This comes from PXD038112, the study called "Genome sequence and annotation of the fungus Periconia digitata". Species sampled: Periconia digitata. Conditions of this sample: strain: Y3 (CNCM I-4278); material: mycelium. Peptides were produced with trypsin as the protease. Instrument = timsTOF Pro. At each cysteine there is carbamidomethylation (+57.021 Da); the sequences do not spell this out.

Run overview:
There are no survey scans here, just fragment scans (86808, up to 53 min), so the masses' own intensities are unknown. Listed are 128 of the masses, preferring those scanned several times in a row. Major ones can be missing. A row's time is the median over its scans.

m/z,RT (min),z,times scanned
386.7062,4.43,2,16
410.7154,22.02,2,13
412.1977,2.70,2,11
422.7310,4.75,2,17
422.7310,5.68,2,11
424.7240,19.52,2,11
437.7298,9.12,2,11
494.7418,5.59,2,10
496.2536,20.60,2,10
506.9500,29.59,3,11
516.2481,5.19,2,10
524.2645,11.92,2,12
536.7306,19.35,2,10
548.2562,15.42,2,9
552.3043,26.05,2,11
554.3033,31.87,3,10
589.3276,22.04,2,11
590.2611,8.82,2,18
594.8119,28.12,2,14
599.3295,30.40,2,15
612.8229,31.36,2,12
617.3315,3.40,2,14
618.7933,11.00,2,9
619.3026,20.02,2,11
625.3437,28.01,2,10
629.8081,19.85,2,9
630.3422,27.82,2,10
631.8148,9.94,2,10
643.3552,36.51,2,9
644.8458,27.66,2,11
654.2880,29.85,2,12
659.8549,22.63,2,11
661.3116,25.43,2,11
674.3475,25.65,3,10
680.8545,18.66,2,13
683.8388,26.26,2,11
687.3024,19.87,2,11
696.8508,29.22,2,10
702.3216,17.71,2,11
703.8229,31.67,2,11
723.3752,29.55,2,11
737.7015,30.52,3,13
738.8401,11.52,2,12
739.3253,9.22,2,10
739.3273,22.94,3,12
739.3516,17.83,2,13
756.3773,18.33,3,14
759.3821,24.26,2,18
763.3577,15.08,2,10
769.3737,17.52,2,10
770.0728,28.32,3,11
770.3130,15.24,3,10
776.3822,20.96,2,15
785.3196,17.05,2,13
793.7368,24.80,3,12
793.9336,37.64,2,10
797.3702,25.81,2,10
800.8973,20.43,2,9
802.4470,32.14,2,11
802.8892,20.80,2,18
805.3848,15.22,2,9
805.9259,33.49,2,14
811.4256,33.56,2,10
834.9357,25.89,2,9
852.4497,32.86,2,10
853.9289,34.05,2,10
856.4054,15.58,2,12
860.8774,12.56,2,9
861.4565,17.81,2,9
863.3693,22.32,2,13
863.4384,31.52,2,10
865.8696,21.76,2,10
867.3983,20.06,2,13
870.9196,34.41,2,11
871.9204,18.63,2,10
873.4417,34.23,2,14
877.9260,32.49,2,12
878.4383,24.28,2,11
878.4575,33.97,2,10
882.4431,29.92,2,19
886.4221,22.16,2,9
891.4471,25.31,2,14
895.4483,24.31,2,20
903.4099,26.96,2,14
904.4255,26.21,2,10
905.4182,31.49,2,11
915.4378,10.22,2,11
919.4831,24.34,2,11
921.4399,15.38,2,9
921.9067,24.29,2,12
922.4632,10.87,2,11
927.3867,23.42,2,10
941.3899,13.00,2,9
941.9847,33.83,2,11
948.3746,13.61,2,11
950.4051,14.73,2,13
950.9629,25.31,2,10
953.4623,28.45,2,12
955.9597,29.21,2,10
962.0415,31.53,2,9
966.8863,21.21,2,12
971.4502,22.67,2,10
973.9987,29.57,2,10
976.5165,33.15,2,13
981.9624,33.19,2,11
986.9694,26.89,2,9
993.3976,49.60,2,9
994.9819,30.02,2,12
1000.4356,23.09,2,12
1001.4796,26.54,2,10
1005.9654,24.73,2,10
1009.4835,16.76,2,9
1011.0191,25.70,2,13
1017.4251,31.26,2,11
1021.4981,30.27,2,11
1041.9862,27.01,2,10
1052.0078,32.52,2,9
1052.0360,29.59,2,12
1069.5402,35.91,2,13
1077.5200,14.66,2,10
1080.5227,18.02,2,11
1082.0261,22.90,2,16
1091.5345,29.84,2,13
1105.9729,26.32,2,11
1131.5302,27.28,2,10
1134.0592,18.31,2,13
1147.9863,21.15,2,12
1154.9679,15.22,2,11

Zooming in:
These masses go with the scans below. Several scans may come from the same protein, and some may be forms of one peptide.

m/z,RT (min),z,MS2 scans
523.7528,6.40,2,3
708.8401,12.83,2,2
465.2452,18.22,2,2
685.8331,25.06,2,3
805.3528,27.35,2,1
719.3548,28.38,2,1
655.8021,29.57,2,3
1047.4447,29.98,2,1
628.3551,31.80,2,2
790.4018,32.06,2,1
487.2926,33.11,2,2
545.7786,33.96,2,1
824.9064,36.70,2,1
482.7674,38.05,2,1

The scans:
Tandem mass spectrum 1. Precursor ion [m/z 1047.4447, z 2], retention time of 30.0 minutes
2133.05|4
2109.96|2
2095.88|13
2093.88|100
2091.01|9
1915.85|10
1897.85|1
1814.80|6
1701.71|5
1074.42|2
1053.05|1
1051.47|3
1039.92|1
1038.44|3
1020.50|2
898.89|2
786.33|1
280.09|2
Assigned peaks: y2 = 280.09, b15 = 1701.71, b16 = 1814.80, b17 = 1915.85, b16-H2O²⁺ = 898.89, b17-H2O = 1897.85, p-H2O²⁺ = 1038.44, p = 2093.88
Call: AEDLTQNHQPSSFDMITC (confidence 0.60)
From: Methyltransferase type 11 domain-containing protein (PDIGIT_LOCUS3266, A0A9W4XFW8), if the peptide is right

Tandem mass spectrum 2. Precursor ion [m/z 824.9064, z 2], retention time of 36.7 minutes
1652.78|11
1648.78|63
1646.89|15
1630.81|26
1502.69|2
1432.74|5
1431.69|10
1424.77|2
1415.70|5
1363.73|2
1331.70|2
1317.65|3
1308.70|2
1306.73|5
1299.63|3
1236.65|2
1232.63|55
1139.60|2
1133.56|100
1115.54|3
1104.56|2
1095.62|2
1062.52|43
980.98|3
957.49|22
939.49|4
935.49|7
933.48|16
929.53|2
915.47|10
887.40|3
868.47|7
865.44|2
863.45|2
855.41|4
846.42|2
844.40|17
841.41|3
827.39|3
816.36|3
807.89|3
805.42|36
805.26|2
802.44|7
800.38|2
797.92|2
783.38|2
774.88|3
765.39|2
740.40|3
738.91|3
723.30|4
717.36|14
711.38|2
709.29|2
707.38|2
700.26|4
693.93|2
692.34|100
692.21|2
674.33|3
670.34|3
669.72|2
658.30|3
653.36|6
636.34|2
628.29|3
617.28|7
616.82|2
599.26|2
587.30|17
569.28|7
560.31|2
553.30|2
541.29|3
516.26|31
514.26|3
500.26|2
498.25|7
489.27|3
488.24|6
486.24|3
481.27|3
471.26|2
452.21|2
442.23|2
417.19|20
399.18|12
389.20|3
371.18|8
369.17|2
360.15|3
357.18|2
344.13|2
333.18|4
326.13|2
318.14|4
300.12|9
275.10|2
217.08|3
Assigned peaks: y5 = 692.34, y6 = 805.42, y7 = 933.48, y8 = 1062.52, y9 = 1133.56, y10 = 1232.63, y10²⁺ = 616.82, y11 = 1331.70, y12 = 1432.74, b2 = 217.08, b4 = 417.19, b5 = 516.26, b6 = 587.30, b8 = 844.40, b9 = 957.49, b13 = 1502.69, y5-H2O = 674.33, y7-H2O = 915.47, y9-H2O = 1115.54, y12-NH3 = 1415.70, y13-H2O²⁺ = 765.39, b3-H2O = 300.12, b4-H2O = 399.18, b5-H2O = 498.25, b6-H2O = 569.28, a4 = 389.20, int. PDF = 360.15, int. AEQI = 442.23
Call: TDTVVAEQIPDFWK (confidence 0.99)
From: Methyltransferase type 11 domain-containing protein (PDIGIT_LOCUS3266, A0A9W4XFW8)

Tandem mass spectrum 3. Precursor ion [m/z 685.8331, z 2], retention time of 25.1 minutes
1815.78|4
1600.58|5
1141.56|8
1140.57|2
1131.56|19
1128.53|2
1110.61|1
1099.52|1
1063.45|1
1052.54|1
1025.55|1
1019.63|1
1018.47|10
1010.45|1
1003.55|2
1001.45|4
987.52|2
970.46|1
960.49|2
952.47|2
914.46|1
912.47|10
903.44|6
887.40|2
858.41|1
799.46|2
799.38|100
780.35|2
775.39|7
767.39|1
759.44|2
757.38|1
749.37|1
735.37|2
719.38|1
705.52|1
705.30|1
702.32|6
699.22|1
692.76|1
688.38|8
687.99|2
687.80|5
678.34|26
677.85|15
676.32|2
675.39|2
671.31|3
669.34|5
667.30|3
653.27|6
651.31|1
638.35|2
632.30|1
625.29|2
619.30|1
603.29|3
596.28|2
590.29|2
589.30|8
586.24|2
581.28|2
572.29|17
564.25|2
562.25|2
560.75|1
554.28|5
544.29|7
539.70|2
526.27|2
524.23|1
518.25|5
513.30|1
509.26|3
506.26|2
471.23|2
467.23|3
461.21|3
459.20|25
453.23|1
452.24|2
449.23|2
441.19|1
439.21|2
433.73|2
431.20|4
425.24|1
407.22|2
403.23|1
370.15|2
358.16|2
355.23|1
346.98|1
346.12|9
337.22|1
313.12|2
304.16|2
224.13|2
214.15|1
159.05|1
Assigned peaks: y6 = 702.32, y7 = 799.38, y8 = 912.47, y9 = 1025.55, y10 = 1140.57, b3 = 346.12, b4 = 459.20, b5 = 572.29, b6 = 669.34, b4-H2O = 441.19, b5-H2O = 554.28, a5 = 544.29, int. EDL = 358.16, int. PPDDVE = 653.27
Call: TEDLLPPDDVEK (confidence 0.90)
From: Uncharacterized protein (PDIGIT_LOCUS8180, A0A9W4XKM2)

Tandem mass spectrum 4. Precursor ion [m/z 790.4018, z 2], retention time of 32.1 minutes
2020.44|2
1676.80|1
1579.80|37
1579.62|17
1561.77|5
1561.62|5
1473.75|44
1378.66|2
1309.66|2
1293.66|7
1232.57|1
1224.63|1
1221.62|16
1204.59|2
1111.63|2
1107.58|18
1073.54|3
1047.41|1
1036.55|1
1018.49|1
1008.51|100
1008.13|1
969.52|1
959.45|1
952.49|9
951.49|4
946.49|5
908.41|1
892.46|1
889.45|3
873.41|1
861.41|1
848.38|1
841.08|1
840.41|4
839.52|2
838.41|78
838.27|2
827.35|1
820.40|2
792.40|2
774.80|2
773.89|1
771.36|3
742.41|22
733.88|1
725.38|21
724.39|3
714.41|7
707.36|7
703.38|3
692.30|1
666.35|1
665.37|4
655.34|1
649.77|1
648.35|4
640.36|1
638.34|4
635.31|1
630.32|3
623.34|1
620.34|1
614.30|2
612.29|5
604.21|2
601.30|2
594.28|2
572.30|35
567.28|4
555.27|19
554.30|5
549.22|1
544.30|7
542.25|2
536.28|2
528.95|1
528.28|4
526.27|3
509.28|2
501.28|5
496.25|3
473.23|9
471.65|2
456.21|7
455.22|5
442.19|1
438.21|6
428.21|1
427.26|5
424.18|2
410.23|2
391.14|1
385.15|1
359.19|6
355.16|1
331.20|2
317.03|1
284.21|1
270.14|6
Assigned peaks: y3 = 496.25, y4 = 567.28, y7 = 838.41, y8 = 951.49, y9 = 1008.51, y10 = 1107.58, y10²⁺ = 554.30, y11 = 1221.62, y13²⁺ = 703.38, b4 = 359.19, b5 = 473.23, b6 = 572.30, b8 = 742.41, y7-H2O = 820.40, y11-NH3 = 1204.59, b5-H2O = 455.22, b5-NH3 = 456.21, b6-NH3 = 555.27, b7-NH3 = 612.29, b8-H2O = 724.39, b8-NH3 = 725.38, a4 = 331.20, a8 = 714.41, p = 1579.80, int. PSSAYW = 692.30
Call: SSLANVGLPSSAYWK (confidence 0.99)
From: Uncharacterized protein (PDIGIT_LOCUS8180, A0A9W4XKM2)

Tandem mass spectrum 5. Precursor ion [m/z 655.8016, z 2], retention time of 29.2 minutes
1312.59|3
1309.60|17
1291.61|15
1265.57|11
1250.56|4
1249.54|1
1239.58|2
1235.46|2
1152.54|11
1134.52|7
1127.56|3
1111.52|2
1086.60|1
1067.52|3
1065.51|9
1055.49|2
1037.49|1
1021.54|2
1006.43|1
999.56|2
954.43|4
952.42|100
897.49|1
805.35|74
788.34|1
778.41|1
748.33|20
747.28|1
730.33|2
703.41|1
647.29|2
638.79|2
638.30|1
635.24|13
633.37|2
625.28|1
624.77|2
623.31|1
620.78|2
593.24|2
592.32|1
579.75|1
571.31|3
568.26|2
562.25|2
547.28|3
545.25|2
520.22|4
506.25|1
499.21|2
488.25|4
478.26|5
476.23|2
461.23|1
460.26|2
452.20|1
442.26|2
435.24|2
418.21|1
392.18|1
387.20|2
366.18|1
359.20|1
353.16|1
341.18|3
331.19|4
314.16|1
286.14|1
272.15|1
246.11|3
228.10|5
Assigned peaks: y4 = 520.22, y5 = 635.24, y6 = 748.33, y7 = 805.35, y8 = 952.42, y9 = 1065.51, y10 = 1152.54, y11 = 1239.58, b3 = 246.11, b4 = 359.20, b5 = 506.25, y6-H2O = 730.33, y7-NH3 = 788.34, y10-H2O = 1134.52, y10-NH3²⁺ = 568.26, b3-H2O = 228.10, b4-H2O = 341.18, b5-H2O = 488.25, a5 = 478.26, p-NH3²⁺ = 647.29, int. GLD = 286.14
Call: ASSLFGLDEEDK (confidence 0.99)
From: Uncharacterized protein (PDIGIT_LOCUS8180, A0A9W4XKM2)

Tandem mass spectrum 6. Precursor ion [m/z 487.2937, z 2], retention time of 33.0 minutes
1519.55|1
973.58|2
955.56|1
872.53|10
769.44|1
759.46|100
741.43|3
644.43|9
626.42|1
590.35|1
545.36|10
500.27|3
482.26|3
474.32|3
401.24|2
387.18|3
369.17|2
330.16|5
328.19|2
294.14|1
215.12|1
Assigned peaks: no ion series assigned
Call: none found

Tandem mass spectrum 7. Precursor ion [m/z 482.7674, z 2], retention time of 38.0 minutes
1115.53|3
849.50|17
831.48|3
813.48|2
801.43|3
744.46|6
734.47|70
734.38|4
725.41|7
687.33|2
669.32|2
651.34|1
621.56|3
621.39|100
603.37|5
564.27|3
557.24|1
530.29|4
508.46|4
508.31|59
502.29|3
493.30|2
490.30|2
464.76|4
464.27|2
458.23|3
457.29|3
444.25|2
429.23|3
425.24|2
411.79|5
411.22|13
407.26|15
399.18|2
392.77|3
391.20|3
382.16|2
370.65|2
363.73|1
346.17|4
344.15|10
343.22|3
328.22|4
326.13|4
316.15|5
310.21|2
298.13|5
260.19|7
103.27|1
Assigned peaks: y2 = 260.19, y3 = 407.26, y4 = 508.31, y7 = 849.50, y4-H2O = 490.30, y7-H2O = 831.48, b6-H2O = 687.33
Call: DLIDTFLK (confidence 0.30)
From: Phosphodiester glycosidase domain-containing protein (PDIGIT_LOCUS7274, A0A9W4XMS8), if the peptide is right

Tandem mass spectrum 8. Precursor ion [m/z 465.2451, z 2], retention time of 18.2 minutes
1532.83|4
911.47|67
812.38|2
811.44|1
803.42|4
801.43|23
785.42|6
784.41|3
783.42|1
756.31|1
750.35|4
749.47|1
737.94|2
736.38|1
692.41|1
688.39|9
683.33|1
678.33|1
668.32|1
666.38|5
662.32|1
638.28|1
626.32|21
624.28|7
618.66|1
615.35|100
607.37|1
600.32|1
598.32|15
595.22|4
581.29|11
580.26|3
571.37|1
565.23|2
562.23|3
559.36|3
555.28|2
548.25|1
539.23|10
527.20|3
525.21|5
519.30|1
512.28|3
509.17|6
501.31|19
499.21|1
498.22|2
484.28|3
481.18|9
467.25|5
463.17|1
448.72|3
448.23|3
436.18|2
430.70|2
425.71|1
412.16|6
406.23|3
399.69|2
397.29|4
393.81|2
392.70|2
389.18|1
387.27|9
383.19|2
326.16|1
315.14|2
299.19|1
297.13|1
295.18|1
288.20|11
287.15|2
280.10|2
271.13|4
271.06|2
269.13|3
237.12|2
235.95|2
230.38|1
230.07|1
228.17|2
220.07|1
Assigned peaks: y2 = 288.20, y3 = 387.27, y4 = 501.31, y5 = 615.35, y6 = 801.43, b2 = 315.14, y4-NH3 = 484.28, y5-NH3 = 598.32, y6-NH3 = 784.41, b2-H2O = 297.13, b3-NH3 = 412.16, b4-H2O = 525.21, b5-H2O = 624.28, a2 = 287.15
Call: QWNNVLR (confidence 0.99)
From: Methyltransferase type 11 domain-containing protein (PDIGIT_LOCUS3266, A0A9W4XFW8)

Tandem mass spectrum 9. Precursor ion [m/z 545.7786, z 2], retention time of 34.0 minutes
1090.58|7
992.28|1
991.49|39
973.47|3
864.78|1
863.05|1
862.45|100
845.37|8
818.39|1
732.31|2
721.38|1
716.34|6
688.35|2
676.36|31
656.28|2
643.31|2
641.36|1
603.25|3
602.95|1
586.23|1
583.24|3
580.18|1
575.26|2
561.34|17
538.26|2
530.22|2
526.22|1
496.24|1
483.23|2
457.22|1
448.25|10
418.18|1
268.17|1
Assigned peaks: y4 = 448.25, y5 = 561.34, y6 = 676.36, y7 = 862.45, y8 = 991.49, y8²⁺ = 496.24, b4 = 530.22, b5 = 643.31, y8-H2O = 973.47
Call: VEWDIGMLK (confidence 0.99)
From: Methyltransferase type 11 domain-containing protein (PDIGIT_LOCUS3266, A0A9W4XFW8)

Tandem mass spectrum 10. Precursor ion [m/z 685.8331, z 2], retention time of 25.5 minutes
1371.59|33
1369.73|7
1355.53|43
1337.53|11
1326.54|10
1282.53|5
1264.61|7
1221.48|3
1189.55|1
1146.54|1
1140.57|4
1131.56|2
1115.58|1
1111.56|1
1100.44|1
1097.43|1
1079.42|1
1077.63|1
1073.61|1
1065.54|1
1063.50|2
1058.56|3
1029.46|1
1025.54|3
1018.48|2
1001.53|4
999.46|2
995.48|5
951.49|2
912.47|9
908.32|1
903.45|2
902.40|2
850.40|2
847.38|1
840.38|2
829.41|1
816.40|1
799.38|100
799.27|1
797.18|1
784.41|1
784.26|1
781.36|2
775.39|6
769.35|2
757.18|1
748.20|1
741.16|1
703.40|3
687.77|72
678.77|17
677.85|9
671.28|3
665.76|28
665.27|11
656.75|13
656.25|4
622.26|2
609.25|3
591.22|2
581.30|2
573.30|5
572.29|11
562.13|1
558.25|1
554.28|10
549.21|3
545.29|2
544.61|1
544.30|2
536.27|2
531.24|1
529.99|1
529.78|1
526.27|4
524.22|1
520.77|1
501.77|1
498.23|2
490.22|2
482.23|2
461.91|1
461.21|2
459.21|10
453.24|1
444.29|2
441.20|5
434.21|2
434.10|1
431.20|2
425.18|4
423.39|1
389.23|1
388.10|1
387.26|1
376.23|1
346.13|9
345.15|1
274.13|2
Same precursor as scan 3 and at about the same time. Shared peaks include that scan's b3, b4, b5, y7, y8, y9 and y10.
Assigned peaks: y7 = 799.38, y8 = 912.47, y9 = 1025.54, y10 = 1140.57, b3 = 346.13, b4 = 459.21, b5 = 572.29, y7-H2O = 781.36, b4-H2O = 441.20, b5-H2O = 554.28, a5 = 544.30
Call: TEDLLPPDDVEK (confidence 0.90)
From: Uncharacterized protein (PDIGIT_LOCUS8180, A0A9W4XKM2)

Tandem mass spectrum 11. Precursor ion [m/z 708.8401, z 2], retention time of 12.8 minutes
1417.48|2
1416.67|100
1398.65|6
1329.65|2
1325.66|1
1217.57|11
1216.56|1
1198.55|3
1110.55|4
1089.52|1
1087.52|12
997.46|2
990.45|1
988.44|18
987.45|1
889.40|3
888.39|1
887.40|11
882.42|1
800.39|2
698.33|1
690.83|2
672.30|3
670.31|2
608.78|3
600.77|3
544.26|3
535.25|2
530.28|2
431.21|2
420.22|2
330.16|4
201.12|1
Assigned peaks: y3 = 420.22, y4 = 535.25, y5 = 672.30, y6 = 800.39, y7 = 887.40, y8 = 988.44, y9 = 1087.52, y9²⁺ = 544.26, y10 = 1216.56, y10²⁺ = 608.78, y11 = 1329.65, b2 = 201.12, b3 = 330.16, b5 = 530.28, b8 = 882.42, b9 = 997.46, b10 = 1110.55, y10-H2O = 1198.55, p = 1416.67
Call: SLEVTSQHDLCK (confidence 0.99)
From: Uncharacterized protein (PDIGIT_LOCUS8180, A0A9W4XKM2)

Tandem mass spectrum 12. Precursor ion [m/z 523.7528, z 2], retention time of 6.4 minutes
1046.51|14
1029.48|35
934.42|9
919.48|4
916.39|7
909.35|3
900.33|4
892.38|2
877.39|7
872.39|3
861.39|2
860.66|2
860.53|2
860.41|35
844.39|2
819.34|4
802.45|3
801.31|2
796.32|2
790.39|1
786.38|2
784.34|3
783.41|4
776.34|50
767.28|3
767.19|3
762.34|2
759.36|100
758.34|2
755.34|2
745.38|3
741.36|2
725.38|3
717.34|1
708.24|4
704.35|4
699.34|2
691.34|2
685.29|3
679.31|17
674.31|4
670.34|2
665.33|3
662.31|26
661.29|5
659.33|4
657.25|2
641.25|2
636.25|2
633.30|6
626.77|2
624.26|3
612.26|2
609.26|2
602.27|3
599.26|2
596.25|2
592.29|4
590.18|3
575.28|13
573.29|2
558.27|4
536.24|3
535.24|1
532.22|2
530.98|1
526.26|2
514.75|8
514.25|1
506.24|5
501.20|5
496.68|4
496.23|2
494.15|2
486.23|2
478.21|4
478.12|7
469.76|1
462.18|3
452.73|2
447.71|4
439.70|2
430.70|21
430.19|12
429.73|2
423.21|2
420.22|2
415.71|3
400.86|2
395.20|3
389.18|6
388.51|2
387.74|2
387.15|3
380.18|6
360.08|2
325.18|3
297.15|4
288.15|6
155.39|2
Assigned peaks: y5 = 575.28, y6 = 662.31, y7 = 759.36, y7²⁺ = 380.18, y8 = 860.41, y8²⁺ = 430.70, b3 = 288.15, b9 = 872.39, y7-H2O = 741.36, p-H2O²⁺ = 514.75
Call: SVTPSPESSR (confidence 0.75)
From: Uncharacterized protein (PDIGIT_LOCUS8180, A0A9W4XKM2), if the peptide is right

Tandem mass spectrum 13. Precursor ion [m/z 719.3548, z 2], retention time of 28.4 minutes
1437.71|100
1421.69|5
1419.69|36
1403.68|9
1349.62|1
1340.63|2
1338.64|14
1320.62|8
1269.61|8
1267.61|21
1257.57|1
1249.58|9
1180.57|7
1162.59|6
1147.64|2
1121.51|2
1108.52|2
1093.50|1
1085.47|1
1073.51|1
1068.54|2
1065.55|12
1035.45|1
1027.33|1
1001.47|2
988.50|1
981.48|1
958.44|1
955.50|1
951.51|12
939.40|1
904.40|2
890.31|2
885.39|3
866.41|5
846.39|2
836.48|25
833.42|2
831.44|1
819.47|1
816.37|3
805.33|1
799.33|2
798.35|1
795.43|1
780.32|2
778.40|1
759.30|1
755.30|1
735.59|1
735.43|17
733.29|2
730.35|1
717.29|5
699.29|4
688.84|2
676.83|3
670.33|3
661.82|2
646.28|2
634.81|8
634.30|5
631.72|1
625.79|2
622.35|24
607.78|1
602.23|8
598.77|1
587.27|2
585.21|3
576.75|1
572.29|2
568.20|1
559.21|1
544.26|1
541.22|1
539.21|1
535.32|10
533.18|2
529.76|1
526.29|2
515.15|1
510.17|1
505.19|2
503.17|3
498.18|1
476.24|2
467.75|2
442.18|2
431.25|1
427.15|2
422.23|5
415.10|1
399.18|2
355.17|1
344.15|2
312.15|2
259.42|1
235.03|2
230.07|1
Assigned peaks: y4 = 422.23, y5 = 535.32, y6 = 622.35, y7 = 735.43, y8 = 836.48, y9 = 951.51, y10 = 1065.55, y11 = 1180.57, y12 = 1267.61, y12²⁺ = 634.30, y13 = 1338.64, b6 = 602.23, b8 = 816.37, b11 = 1073.51, y12-NH3²⁺ = 625.79, b6-NH3 = 585.21, b8-H2O = 798.35, b8-NH3 = 799.33, b9-H2O = 885.39, p = 1437.71
Call: VASDNDTISLGFAK (confidence 0.99)
From: Methyltransferase type 11 domain-containing protein (PDIGIT_LOCUS3266, A0A9W4XFW8)

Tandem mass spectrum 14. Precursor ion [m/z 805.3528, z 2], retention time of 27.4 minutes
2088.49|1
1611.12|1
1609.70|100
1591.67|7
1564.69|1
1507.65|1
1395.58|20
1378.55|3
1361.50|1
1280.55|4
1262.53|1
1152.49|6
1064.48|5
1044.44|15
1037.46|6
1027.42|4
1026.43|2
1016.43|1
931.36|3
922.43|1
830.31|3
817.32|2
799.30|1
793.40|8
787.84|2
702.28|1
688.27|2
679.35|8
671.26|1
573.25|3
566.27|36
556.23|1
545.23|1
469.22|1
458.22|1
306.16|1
Assigned peaks: y3 = 469.22, y4 = 566.27, y5 = 679.35, y6 = 793.40, y7 = 922.43, y8 = 1037.46, y9 = 1152.49, y10 = 1280.55, y11 = 1395.58, b4 = 458.22, b5 = 573.25, b6 = 688.27, b7 = 817.32, b8 = 931.36, b9 = 1044.44, y10-H2O = 1262.53, y11-NH3 = 1378.55, b7-H2O = 799.30, b9-H2O = 1026.43, b9-NH3 = 1027.42, p = 1609.70
Call: TLDQDDENLPYMR (confidence 0.99)
From: Uncharacterized protein (PDIGIT_LOCUS8180, A0A9W4XKM2)

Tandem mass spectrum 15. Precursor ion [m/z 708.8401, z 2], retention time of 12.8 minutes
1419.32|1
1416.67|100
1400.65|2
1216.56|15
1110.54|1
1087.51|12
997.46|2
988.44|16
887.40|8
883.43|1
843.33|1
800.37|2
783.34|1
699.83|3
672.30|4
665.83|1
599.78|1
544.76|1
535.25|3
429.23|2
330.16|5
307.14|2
The same precursor as scan 11 and at about the same time. Recurring here: scan 11's b10, y4, y5, y6, y7, y8, y9 and y10.
Assigned peaks: y2 = 307.14, y4 = 535.25, y5 = 672.30, y6 = 800.37, y7 = 887.40, y8 = 988.44, y9 = 1087.51, y10 = 1216.56, b3 = 330.16, b4 = 429.23, b9 = 997.46, b10 = 1110.54, y6-NH3 = 783.34, y10-H2O²⁺ = 599.78, p-H2O²⁺ = 699.83, p = 1416.67
Call: SLEVTSQHDLCK (confidence 0.99)
From: Uncharacterized protein (PDIGIT_LOCUS8180, A0A9W4XKM2)

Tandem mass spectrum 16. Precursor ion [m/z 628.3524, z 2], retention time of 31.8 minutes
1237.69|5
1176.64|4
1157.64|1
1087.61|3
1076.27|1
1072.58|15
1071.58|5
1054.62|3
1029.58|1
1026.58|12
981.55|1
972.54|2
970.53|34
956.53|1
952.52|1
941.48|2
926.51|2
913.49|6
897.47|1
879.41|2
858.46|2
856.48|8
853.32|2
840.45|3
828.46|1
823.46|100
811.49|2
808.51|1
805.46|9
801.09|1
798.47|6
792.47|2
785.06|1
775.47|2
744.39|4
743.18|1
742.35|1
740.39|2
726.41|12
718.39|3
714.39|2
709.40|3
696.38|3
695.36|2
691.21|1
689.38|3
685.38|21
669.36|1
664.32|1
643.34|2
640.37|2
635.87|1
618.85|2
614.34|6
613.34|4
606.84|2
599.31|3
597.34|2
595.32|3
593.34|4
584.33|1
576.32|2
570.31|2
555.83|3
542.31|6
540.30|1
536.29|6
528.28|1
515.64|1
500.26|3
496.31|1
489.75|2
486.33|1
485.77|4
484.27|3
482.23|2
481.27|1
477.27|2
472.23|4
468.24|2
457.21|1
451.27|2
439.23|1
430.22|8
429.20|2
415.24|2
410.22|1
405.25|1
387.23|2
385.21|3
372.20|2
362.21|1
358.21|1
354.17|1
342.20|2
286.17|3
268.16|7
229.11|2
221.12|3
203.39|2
Assigned peaks: y3 = 385.21, y5 = 613.34, y6 = 726.41, y7 = 823.46, y8 = 970.53, y8²⁺ = 485.77, y9 = 1071.58, y9²⁺ = 536.29, b3 = 286.17, b9 = 972.54, y4-H2O = 482.23, y5-H2O = 595.32, y6-NH3 = 709.40, y7-H2O = 805.46, y8-H2O = 952.52, y10-NH3²⁺ = 584.33, b4-H2O = 415.24, int. LLD = 342.20, int. FPL = 358.21, int. PLLDT = 540.30
Call: ALTFPLLDTHK (confidence 0.99)
From: Methyltransferase type 11 domain-containing protein (PDIGIT_LOCUS3266, A0A9W4XFW8)

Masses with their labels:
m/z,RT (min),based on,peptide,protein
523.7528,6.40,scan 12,SVTPSPESSR (uncertain),"Uncharacterized protein (A0A9W4XKM2), if the peptide is right"
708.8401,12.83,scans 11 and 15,SLEVTSQHDLCK,Uncharacterized protein (A0A9W4XKM2)
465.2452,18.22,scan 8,QWNNVLR,Methyltransferase type 11 domain-containing protein (A0A9W4XFW8)
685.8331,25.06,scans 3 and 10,TEDLLPPDDVEK,Uncharacterized protein (A0A9W4XKM2)
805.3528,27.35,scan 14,TLDQDDENLPYMR,Uncharacterized protein (A0A9W4XKM2)
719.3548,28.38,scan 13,VASDNDTISLGFAK,Methyltransferase type 11 domain-containing protein (A0A9W4XFW8)
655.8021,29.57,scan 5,ASSLFGLDEEDK,Uncharacterized protein (A0A9W4XKM2)
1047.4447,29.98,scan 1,AEDLTQNHQPSSFDMITC (uncertain),"Methyltransferase type 11 domain-containing protein (A0A9W4XFW8), if the peptide is right"
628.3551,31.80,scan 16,ALTFPLLDTHK,Methyltransferase type 11 domain-containing protein (A0A9W4XFW8)
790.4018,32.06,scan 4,SSLANVGLPSSAYWK,Uncharacterized protein (A0A9W4XKM2)
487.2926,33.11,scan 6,unknown,-
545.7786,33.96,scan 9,VEWDIGMLK,Methyltransferase type 11 domain-containing protein (A0A9W4XFW8)
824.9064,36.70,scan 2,TDTVVAEQIPDFWK,Methyltransferase type 11 domain-containing protein (A0A9W4XFW8)
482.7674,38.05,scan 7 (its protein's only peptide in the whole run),DLIDTFLK (only a guess),"Phosphodiester glycosidase domain-containing protein (A0A9W4XMS8), if the peptide is right (rests on one peptide)"

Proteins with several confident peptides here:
- Scans 2, 8, 9, 13 and 16: 5 peptides of Methyltransferase type 11 domain-containing protein (PDIGIT_LOCUS3266, A0A9W4XFW8). These scans cover residues 99-112, 148-158, 239-245 and 276-298 of its 352 residues. Scan 1 may belong here too.
- Scans 3, 4, 5, 10, 11, 14 and 15: 5 peptides of Uncharacterized protein (PDIGIT_LOCUS8180, A0A9W4XKM2). These scans cover residues 16-27, 41-65, 82-93 and 102-116 of its 179 residues. Scan 12 may belong here too.